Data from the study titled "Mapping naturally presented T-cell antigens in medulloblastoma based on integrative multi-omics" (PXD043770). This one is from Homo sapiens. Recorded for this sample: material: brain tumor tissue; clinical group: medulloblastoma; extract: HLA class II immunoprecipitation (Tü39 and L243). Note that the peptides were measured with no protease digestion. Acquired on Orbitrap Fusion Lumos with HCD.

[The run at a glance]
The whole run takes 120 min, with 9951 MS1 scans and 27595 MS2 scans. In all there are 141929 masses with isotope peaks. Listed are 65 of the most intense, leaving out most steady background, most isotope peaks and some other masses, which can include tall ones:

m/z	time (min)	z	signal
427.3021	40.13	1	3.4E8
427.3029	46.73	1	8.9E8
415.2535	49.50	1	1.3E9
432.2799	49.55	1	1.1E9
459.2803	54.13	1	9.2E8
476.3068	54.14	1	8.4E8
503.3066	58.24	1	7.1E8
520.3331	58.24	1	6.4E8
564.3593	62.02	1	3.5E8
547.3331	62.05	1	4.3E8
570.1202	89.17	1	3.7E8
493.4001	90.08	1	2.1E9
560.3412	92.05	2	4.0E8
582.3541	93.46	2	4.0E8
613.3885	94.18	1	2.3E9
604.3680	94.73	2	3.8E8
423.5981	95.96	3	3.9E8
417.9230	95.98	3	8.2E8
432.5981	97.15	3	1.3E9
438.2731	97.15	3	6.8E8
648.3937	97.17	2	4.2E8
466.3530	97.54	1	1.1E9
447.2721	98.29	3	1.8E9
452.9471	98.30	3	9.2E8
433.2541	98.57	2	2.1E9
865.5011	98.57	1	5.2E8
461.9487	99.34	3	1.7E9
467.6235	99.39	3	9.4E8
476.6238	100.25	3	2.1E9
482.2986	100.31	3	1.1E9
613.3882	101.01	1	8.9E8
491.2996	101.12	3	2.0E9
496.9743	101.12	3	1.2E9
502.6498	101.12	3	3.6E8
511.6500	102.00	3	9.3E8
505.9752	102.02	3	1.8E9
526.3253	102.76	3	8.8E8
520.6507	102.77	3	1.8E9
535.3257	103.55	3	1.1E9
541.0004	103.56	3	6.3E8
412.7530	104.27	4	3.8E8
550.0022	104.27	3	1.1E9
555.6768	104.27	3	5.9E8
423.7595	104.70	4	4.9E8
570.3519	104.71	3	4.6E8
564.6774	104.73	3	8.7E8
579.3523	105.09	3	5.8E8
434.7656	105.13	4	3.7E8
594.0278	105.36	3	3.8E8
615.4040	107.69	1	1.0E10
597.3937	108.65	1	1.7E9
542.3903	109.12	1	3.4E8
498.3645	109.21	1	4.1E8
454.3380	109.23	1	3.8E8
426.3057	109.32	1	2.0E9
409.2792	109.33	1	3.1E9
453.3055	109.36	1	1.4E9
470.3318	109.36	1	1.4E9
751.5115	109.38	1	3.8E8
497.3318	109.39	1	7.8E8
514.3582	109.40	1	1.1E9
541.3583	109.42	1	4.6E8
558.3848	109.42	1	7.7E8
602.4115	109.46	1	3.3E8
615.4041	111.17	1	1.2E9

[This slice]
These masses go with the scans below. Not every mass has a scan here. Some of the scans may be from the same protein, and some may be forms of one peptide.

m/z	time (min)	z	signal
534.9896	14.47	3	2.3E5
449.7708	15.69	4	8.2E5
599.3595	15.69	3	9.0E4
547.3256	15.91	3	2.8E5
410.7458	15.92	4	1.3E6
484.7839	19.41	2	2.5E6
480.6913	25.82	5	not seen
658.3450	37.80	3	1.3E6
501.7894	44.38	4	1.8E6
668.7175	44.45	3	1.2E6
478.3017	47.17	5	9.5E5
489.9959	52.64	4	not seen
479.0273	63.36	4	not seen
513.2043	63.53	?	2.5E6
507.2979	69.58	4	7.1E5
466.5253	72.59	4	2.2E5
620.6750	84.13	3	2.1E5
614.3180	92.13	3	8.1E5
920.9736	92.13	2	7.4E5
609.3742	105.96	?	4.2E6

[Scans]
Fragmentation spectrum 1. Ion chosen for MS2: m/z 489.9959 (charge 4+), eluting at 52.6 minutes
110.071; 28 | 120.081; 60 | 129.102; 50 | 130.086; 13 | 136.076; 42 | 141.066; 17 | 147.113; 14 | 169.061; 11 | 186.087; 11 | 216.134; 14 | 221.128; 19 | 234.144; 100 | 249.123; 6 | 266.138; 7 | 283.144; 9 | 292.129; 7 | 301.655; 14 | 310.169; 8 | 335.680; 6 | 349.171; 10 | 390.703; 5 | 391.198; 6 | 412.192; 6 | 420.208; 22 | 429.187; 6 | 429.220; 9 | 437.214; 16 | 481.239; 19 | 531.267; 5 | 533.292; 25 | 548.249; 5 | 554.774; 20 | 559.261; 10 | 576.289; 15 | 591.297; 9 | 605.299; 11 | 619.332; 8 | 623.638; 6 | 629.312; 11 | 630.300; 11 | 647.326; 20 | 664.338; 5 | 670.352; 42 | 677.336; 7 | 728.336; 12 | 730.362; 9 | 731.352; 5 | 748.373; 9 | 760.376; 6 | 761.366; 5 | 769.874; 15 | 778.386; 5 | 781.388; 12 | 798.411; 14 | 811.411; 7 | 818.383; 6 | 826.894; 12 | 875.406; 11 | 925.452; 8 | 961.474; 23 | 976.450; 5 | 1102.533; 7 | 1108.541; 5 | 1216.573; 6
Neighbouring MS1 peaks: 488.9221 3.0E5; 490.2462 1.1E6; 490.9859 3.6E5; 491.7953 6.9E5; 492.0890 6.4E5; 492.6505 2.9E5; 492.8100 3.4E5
Peptide: ANSRFATTFYQHLADSK, 0.99
Fragment ions: 110.071 = imm(H), 120.081 = imm(F), 129.102 = y1-H2O+, 130.086 = y1-NH3+, 136.076 = imm(Y), 147.113 = y1+, 169.061 = b2-NH3+, 186.087 = b2+, 216.134 = y2-H2O+, 221.128 = int. TF-CO, 234.144 = y2+, 249.123 = int. TF, 292.129 = int. YQ, 335.680 = y6++, 349.171 = y3+, 390.703 = y7-H2O++, 391.198 = y7-NH3++, 412.192 = b4-NH3+, 420.208 = y4+, 429.187 = int. YQH, 429.220 = b4+, 437.214 = int. HLAD, 481.239 = y8++, 533.292 = y5+, 554.774 = y9++, 559.261 = b5-NH3+, 576.289 = b5+, 591.297 = y15+++, 605.299 = y10++, 619.332 = a6+, 629.312 = y16+++, 630.300 = b6-NH3+, 647.326 = b6+, 670.352 = y6+, 730.362 = b7-H2O+, 731.352 = b7-NH3+, 748.373 = b7+, 760.376 = b13-H2O++, 781.388 = y7-NH3+, 798.411 = y7+, 961.474 = y8+, 1108.541 = y9+

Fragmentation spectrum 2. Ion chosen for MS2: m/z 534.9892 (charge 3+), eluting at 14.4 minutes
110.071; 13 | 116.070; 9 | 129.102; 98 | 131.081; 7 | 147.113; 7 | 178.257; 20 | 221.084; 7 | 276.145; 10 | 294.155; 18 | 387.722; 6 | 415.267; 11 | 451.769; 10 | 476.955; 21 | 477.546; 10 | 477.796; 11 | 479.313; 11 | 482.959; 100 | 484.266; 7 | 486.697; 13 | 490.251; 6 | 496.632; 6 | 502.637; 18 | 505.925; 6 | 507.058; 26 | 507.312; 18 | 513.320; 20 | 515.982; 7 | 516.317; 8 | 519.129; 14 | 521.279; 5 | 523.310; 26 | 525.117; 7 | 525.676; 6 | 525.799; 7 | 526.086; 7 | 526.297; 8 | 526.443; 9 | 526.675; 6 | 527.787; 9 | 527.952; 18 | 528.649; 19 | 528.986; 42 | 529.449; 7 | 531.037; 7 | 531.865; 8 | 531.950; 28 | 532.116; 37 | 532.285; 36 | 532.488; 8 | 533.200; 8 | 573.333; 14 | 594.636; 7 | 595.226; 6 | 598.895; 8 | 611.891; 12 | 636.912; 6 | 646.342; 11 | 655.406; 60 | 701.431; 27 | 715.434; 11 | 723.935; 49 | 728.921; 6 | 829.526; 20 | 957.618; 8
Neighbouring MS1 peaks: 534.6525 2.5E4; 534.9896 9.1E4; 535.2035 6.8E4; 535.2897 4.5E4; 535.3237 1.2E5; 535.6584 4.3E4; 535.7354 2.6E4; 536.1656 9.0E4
Peptide: GVHSHKKKKIRTSP, 0.99
Fragment ions: 110.071 = imm(H), 116.070 = y1+, 129.102 = a2+, 276.145 = b3-H2O+, 294.155 = b3+, 387.722 = b7++, 415.267 = y7++, 451.769 = b8++, 479.313 = y8++, 482.959 = y12+++, 490.251 = int. HSHK, 515.982 = y13+++, 516.317 = y13+++ M+1, 528.986 = parent-H2O+++, 573.333 = y5+, 611.891 = y10++, 646.342 = b6+, 655.406 = y11++, 701.431 = y6+, 723.935 = y12++, 829.526 = y7+, 957.618 = y8+

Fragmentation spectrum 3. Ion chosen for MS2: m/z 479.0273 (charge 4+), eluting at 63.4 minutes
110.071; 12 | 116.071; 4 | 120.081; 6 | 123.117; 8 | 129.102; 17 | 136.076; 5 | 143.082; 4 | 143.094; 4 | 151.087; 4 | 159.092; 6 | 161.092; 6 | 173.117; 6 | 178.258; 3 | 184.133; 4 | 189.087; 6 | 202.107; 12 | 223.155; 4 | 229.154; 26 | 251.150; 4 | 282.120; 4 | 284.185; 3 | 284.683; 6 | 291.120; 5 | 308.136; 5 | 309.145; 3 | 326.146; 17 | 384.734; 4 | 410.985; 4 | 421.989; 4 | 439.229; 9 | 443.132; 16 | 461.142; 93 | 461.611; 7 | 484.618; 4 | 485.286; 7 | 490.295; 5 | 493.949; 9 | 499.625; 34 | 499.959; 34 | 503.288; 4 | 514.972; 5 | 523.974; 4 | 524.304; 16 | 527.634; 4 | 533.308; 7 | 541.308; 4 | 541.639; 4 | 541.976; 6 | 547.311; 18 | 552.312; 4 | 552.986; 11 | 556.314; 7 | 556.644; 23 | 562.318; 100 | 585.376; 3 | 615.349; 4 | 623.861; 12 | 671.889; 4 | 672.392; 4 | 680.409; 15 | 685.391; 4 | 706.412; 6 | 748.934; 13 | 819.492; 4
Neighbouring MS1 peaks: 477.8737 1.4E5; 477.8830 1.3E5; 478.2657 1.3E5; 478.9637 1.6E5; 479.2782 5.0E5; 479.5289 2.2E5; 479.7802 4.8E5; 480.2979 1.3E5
Peptide: STHILQWLKRVHANPL, 0.90
Fragment ions: 110.071 = imm(H), 159.092 = imm(W), 161.092 = a2+, 189.087 = b2+, 229.154 = y2+, 308.136 = b3-H2O+, 326.146 = b3+, 439.229 = b4+, 524.304 = b13+++, 552.312 = b5+, 562.318 = b14+++, 623.861 = b10-NH3++

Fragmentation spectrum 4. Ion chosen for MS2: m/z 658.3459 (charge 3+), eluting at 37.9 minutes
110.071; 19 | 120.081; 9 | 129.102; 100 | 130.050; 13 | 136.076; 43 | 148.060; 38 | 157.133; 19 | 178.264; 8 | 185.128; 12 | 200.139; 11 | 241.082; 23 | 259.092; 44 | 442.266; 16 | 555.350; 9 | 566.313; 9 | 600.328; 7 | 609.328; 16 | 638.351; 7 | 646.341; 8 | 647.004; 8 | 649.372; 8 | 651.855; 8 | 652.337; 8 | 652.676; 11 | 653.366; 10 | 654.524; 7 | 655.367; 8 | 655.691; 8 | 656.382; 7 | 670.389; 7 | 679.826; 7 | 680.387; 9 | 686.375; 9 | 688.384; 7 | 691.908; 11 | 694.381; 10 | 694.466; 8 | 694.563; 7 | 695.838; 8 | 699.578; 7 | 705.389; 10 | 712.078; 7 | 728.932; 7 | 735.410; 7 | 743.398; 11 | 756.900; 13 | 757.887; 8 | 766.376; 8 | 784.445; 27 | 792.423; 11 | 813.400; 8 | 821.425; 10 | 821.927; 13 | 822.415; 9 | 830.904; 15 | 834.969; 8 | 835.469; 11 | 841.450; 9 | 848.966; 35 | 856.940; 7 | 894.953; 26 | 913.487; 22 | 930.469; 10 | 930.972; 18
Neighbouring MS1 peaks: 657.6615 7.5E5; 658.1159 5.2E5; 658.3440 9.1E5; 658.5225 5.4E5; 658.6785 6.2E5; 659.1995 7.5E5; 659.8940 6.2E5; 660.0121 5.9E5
Peptide: LAKELTAEKRLEGQEEE, 0.99
Fragment ions: 130.050 = y1-H2O+, 148.060 = y1+, 157.133 = a2+, 185.128 = b2+, 259.092 = y2-H2O+, 442.266 = b4+, 555.350 = b5+, 652.337 = parent-H2O+++, 652.676 = parent-H2O+++ M+1, 691.908 = b12++, 766.376 = y13++, 784.445 = b14++, 830.904 = y14++, 848.966 = b15++, 894.953 = y15++, 913.487 = b16++, 930.469 = y16++, 930.972 = y16++ M+1

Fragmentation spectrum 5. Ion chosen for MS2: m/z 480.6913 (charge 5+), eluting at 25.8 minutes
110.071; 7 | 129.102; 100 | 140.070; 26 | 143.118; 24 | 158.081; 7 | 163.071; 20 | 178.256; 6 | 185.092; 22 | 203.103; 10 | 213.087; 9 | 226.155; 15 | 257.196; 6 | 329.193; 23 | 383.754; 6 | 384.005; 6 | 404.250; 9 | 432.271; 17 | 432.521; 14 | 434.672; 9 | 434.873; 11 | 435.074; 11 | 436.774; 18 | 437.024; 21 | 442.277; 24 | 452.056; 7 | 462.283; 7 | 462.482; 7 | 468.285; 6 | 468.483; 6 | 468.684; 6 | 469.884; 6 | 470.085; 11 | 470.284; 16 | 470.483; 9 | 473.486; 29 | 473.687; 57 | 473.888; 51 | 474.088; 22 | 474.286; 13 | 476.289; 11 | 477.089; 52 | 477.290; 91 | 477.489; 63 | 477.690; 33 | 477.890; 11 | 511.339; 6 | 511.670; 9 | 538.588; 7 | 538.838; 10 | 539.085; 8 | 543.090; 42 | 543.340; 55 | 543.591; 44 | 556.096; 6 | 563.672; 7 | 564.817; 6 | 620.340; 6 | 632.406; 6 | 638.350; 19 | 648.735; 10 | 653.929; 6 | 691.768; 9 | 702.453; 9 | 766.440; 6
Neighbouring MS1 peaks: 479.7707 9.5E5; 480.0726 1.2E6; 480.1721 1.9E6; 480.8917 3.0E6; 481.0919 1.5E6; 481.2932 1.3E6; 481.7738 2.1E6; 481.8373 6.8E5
Peptide: ETPKKKKKRFSFKKSFKLSG, 0.90
Fragment ions: 163.071 = y2+, 203.103 = a2+, 213.087 = b2-H2O+, 404.250 = y4+, 434.672 = y18^5, 434.873 = y18^5 M+1, 435.074 = y18^5 M+2, 477.089 = parent-H2O^5, 477.290 = parent-NH3^5, 477.489 = parent-NH3^5 M+1, 477.690 = parent-NH3^5 M+2, 477.890 = parent-NH3^5 M+3, 620.340 = y6-H2O+, 638.350 = y6+, 648.735 = y16+++, 766.440 = y7+

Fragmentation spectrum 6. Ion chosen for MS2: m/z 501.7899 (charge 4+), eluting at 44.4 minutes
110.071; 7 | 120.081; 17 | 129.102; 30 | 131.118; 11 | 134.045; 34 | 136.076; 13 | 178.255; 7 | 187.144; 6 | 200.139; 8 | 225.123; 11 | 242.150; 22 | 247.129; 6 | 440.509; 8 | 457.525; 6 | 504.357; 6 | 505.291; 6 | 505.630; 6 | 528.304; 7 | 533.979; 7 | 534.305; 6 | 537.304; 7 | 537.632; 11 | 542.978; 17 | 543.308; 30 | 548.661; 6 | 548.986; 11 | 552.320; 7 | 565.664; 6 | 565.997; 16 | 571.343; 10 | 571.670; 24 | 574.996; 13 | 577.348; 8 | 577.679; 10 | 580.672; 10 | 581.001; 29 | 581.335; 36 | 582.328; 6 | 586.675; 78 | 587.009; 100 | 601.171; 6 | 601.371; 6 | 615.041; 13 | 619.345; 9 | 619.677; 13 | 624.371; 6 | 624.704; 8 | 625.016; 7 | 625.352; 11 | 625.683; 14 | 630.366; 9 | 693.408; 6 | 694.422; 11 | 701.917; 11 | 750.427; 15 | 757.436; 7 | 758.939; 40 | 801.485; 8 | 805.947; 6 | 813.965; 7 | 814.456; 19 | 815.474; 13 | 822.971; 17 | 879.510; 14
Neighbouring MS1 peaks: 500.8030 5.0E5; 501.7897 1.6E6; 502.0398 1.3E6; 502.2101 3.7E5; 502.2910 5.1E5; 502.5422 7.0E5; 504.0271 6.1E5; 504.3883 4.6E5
Peptide: IQEKLQQLKRHIQNID, 0.90
Fragment ions: 110.071 = imm(H), 134.045 = y1+, 225.123 = b2-NH3+, 242.150 = b2+, 247.129 = y2+, 548.661 = b13+++, 586.675 = b14+++, 587.009 = b14+++ M+1, 624.371 = b15+++, 624.704 = b15+++ M+1, 693.408 = b11-NH3++, 701.917 = b11++, 879.510 = b14++

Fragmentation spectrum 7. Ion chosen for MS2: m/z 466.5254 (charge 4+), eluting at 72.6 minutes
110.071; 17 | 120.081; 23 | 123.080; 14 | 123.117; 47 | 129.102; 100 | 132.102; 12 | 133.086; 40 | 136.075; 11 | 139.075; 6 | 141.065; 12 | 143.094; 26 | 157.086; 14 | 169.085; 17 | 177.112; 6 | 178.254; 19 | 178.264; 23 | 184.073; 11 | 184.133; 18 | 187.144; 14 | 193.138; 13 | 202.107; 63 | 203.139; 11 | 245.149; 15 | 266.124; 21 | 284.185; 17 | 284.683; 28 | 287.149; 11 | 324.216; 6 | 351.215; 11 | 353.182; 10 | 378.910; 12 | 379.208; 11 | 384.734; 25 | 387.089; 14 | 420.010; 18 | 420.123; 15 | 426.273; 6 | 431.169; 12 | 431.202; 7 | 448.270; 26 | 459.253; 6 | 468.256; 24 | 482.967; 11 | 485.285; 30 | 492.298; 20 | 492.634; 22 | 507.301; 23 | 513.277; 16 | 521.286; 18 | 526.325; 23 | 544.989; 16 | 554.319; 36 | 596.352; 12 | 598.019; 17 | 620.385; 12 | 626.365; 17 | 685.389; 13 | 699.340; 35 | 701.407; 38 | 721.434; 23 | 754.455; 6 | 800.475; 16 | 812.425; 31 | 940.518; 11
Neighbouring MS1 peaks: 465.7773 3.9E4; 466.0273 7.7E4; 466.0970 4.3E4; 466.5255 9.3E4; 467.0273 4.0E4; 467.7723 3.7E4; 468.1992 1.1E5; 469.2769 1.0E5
Peptide: ADLRNEIKTLLKAGHIA, 0.99
Fragment ions: 110.071 = imm(H), 203.139 = y2+, 379.208 = y4-H2O+, 420.010 = y15++++, 468.256 = y5+, 521.286 = b9++, 554.319 = b15+++, 596.352 = y6+, 598.019 = y16+++, 699.340 = b6+, 812.425 = b7+, 940.518 = b8+

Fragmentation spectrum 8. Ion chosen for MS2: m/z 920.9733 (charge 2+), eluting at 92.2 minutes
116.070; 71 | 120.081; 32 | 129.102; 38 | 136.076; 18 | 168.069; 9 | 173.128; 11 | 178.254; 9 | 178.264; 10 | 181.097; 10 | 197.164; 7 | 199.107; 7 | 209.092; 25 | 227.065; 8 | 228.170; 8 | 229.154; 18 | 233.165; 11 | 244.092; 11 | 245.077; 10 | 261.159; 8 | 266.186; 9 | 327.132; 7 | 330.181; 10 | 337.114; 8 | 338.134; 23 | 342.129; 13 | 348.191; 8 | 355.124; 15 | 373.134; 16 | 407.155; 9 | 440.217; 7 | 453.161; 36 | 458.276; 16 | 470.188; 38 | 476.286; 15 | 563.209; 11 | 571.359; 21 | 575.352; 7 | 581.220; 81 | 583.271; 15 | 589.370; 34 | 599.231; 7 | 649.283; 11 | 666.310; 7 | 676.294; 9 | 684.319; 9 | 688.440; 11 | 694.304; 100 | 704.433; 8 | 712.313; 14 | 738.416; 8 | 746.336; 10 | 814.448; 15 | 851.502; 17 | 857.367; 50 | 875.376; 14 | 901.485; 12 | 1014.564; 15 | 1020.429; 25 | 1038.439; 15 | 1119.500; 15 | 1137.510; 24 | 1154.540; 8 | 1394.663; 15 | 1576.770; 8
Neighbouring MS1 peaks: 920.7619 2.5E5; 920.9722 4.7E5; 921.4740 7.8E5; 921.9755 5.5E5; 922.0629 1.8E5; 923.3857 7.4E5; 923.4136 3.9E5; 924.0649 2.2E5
Peptide: EPEDQLYYVKFLSLP, 0.99
Fragment ions: 116.070 = y1+, 120.081 = imm(F), 136.076 = imm(Y), 199.107 = a2+, 209.092 = b2-H2O+, 227.065 = int. ED-H2O, 228.170 = int. VK, 229.154 = y2+, 233.165 = int. FL-CO, 244.092 = int. DQ, 245.077 = int. ED, 261.159 = int. FL, 327.132 = int. YY, 330.181 = int. FLS-H2O, 338.134 = b3-H2O+, 342.129 = int. PED, 348.191 = int. FLS, 355.124 = int. EDQ-H2O, 373.134 = int. EDQ, 440.217 = int. LYY, 453.161 = b4-H2O+, 470.188 = int. PEDQ, 476.286 = int. KFLS, 581.220 = b5-H2O+, 583.271 = int. PEDQL, 599.231 = b5+, 684.319 = a6+, 694.304 = b6-H2O+, 704.433 = y6+, 712.313 = b6+, 746.336 = int. PEDQLY, 857.367 = b7-H2O+, 875.376 = b7+, 1020.429 = b8-H2O+, 1038.439 = b8+, 1119.500 = b9-H2O+, 1137.510 = b9+, 1394.663 = b11-H2O+

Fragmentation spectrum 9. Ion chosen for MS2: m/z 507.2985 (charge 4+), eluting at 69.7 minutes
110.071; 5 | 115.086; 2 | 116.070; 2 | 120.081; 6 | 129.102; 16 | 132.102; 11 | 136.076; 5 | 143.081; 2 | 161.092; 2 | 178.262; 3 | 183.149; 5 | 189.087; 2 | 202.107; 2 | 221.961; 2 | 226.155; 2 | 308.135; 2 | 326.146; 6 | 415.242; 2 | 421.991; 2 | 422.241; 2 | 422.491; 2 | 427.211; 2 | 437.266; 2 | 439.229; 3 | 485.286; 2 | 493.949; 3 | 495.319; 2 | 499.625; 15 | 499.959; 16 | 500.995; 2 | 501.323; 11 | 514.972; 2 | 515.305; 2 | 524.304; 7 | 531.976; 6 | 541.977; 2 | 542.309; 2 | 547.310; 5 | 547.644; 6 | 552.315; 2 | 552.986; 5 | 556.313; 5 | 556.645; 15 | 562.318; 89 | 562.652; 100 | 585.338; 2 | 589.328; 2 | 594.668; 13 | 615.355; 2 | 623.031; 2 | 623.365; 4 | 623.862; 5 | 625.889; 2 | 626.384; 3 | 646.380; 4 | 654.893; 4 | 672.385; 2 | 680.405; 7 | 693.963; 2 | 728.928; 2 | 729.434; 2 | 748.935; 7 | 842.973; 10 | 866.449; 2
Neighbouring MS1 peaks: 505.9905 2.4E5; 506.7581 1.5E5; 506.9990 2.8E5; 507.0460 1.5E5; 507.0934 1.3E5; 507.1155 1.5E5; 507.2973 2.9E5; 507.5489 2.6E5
Against scan 3, the neutral mass is about 113.08 Da heavier. The peaks in common include that scan's b2+, b3+, b4+, b5+, b13+++ and b14+++.
Peptide: STHILQWLKRVHANPLL, 0.99
Fragment ions: 110.071 = imm(H), 132.102 = y1+, 161.092 = a2+, 189.087 = b2+, 308.135 = b3-H2O+, 326.146 = b3+, 439.229 = b4+, 524.304 = b13+++, 552.315 = b5+, 562.318 = b14+++, 562.652 = b14+++ M+1, 594.668 = b15+++, 623.365 = b10-H2O++, 623.862 = b10-NH3++, 842.973 = b14++, 866.449 = b7+

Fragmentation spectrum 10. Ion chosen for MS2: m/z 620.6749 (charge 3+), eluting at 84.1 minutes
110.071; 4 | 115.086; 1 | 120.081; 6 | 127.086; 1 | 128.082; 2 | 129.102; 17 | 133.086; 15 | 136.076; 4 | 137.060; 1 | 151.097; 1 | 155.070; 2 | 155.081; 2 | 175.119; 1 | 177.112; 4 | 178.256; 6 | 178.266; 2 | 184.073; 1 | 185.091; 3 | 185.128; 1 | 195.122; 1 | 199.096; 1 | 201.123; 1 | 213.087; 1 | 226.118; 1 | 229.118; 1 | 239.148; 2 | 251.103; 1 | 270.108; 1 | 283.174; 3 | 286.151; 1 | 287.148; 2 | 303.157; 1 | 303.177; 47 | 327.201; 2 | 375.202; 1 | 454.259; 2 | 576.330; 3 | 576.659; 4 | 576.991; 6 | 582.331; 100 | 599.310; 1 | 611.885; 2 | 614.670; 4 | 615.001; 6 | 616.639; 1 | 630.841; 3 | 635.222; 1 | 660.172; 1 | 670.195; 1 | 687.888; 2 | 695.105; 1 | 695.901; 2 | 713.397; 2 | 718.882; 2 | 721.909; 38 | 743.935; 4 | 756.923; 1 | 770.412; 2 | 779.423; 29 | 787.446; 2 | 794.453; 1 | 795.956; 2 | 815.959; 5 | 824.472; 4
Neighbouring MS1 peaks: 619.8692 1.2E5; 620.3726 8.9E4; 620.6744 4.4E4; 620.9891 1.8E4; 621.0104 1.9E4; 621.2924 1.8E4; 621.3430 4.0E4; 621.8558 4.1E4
Peptide: DPGSLLSLFRRLSDQR, 0.90
Fragment ions: 120.081 = imm(F), 127.086 = int. PG-CO, 155.081 = int. PG, 175.119 = y1+, 185.091 = a2+, 201.123 = int. SL, 213.087 = b2+, 270.108 = b3+, 286.151 = y2-NH3+, 303.177 = y2+, 582.331 = y15+++, 614.670 = parent-H2O+++, 615.001 = parent-NH3+++, 630.841 = y10-NH3++, 695.901 = y11++, 713.397 = b13-NH3++, 721.909 = b13++, 770.412 = b14-H2O++, 779.423 = b14++, 787.446 = y13-NH3++, 795.956 = y13++, 815.959 = y14-NH3++, 824.472 = y14++

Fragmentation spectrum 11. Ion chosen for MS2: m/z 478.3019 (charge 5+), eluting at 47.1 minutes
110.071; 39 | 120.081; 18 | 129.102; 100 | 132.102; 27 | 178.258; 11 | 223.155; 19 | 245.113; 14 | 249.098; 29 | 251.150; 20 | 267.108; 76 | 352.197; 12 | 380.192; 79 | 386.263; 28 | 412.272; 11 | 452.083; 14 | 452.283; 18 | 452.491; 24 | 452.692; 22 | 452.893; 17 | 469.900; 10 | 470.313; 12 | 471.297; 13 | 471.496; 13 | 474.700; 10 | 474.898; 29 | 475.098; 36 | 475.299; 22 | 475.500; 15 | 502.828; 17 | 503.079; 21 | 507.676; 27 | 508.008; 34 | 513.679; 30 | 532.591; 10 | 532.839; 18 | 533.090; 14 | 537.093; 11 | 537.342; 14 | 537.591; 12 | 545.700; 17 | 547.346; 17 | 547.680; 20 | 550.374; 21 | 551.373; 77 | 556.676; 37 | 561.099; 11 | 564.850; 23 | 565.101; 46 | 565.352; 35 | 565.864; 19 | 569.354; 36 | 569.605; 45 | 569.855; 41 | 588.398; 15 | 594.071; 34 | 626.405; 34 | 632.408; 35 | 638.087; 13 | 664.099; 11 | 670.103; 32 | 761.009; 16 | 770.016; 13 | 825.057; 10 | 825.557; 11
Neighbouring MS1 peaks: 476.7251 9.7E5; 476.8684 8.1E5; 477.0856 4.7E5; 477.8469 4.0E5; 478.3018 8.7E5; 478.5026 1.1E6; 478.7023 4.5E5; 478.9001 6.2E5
Peptide: [Acetyl]-SHLPMKLLRKKIEKRNLKL, 0.90
Fragment ions: 110.071 = imm(H), 132.102 = y1+, 249.098 = b2-H2O+, 267.108 = b2+, 352.197 = a3+, 380.192 = b3+, 386.263 = y6++, 452.491 = y18^5, 452.692 = y18^5 M+1, 452.893 = y18^5 M+2, 474.700 = parent-H2O^5, 474.898 = parent-NH3^5, 475.098 = parent-NH3^5 M+1, 475.299 = parent-NH3^5 M+2, 475.500 = parent-NH3^5 M+3, 513.679 = y12+++, 551.373 = y13+++, 594.071 = y14+++, 670.103 = y16+++, 761.009 = y12-H2O++, 770.016 = y12++

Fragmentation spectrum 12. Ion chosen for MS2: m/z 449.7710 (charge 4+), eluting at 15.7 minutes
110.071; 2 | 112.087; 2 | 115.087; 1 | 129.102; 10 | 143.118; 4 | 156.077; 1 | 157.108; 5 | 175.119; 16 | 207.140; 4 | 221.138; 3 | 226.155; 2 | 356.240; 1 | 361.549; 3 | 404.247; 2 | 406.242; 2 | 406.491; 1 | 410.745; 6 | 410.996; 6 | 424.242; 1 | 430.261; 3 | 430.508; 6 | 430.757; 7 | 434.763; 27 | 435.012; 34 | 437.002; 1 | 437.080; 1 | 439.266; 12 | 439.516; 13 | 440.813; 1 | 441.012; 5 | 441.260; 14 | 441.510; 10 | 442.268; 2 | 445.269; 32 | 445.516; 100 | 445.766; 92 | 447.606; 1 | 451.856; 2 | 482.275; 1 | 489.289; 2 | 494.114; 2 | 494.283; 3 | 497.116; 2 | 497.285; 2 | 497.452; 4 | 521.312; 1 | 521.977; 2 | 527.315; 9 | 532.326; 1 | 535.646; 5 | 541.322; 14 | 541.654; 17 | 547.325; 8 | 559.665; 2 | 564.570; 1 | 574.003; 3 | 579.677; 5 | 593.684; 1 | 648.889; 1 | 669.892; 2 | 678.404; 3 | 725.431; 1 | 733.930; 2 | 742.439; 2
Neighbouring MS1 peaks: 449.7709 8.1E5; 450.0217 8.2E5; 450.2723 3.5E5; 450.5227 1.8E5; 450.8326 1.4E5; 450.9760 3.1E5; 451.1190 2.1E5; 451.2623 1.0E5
Peptide: RRQPKYPRKSAPRR, 0.98
Fragment ions: 112.087 = imm(R-NH3), 157.108 = b2++, 175.119 = y1+, 221.138 = b3++, 361.549 = b8+++, 404.247 = b9+++, 406.242 = b6-H2O++, 410.745 = y13++++, 410.996 = y13++++ M+1, 424.242 = b3-NH3+, 445.269 = parent-H2O++++, 445.516 = parent-NH3++++, 445.766 = parent-NH3++++ M+1, 489.289 = b12+++, 541.322 = b13+++, 541.654 = b13+++ M+1, 547.325 = y13+++, 669.892 = y11-NH3++, 678.404 = y11++, 742.439 = y12++

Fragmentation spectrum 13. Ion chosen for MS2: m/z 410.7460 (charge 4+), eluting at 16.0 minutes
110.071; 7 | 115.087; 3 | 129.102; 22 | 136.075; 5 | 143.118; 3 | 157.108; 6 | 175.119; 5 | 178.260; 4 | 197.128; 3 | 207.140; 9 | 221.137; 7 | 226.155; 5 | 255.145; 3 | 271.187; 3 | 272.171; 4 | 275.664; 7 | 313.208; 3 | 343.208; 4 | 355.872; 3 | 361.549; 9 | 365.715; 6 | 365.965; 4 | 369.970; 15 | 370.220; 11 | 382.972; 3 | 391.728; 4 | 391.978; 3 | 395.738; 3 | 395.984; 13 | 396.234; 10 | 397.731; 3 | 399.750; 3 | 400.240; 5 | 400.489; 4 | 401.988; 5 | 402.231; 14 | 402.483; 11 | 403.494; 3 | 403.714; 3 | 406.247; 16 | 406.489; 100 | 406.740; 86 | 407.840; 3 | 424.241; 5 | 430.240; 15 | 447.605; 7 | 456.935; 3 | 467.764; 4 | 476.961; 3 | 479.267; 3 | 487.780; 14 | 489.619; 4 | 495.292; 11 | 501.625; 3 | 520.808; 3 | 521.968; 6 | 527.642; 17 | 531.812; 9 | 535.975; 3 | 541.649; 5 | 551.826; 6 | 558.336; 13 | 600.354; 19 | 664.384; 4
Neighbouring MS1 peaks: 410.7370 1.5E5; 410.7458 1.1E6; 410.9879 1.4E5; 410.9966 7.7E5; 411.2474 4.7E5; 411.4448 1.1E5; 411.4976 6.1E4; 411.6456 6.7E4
Relative to scan 12, the neutral mass is about 156.10 Da lighter. Recurring here: that scan's b2++, b3++, b8+++ and y1+. Moved by the same mass, divided by the ion's charge: that scan's y11++ to 600.354 (y10++ here), y12++ to 664.384 (y11++ here), y13+++ to 495.292 (y12+++ here).
Peptide: RRQPKYPRKSAPR, 0.99
Fragment ions: 136.075 = imm(Y), 157.108 = b2++, 175.119 = y1+, 221.137 = b3++, 226.155 = int. PK, 255.145 = y2-NH3+, 272.171 = y2+, 313.208 = b2+, 343.208 = y3+, 361.549 = b8+++, 397.731 = y7-NH3++, 406.247 = y7++, 406.489 = parent-NH3++++, 406.740 = parent-NH3++++ M+1, 424.241 = b3-NH3+, 430.240 = y4+, 456.935 = b11+++, 479.267 = y8-NH3++, 487.780 = y8++, 495.292 = y12+++, 551.826 = y9++, 558.336 = y5+, 600.354 = y10++, 664.384 = y11++

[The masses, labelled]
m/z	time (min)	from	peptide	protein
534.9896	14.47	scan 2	GVHSHKKKKIRTSP	RPL23A
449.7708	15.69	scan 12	RRQPKYPRKSAPRR	RPL23A
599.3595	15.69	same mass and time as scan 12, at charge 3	RRQPKYPRKSAPRR	RPL23A
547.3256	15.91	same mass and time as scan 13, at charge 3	RRQPKYPRKSAPR	RPL23A
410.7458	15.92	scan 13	RRQPKYPRKSAPR	RPL23A
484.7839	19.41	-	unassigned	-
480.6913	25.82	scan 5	ETPKKKKKRFSFKKSFKLSG	MARCKS
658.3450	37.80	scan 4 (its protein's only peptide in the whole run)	LAKELTAEKRLEGQEEE	CHGA (rests on one peptide)
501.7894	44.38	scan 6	IQEKLQQLKRHIQNID	APOB
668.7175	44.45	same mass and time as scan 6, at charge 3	IQEKLQQLKRHIQNID	APOB
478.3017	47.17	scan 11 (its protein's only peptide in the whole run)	[Acetyl]-SHLPMKLLRKKIEKRNLKL	DDX18 (rests on one peptide)
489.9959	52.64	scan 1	ANSRFATTFYQHLADSK	SERPINC1
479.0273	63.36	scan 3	STHILQWLKRVHANPL	APOB
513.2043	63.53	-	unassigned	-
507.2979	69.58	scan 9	STHILQWLKRVHANPLL	APOB
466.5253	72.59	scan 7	ADLRNEIKTLLKAGHIA	APOB
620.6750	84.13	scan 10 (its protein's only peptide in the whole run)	DPGSLLSLFRRLSDQR	SLC3A2 (rests on one peptide)
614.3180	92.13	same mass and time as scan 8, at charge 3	EPEDQLYYVKFLSLP	CPVL
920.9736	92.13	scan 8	EPEDQLYYVKFLSLP	CPVL
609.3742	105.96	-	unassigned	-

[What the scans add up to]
- Scans 2, 12 and 13: 3 peptides of Large ribosomal subunit protein uL23 (RPL23A, P62750). These scans cover residues 31-44 and 55-68 of its 156 residues.
- Scans 3, 6, 7 and 9: 4 peptides of Apolipoprotein B-100 (APOB, P04114). These scans cover residues 391-407, 2262-2277 and 2904-2920 of its 4563 residues.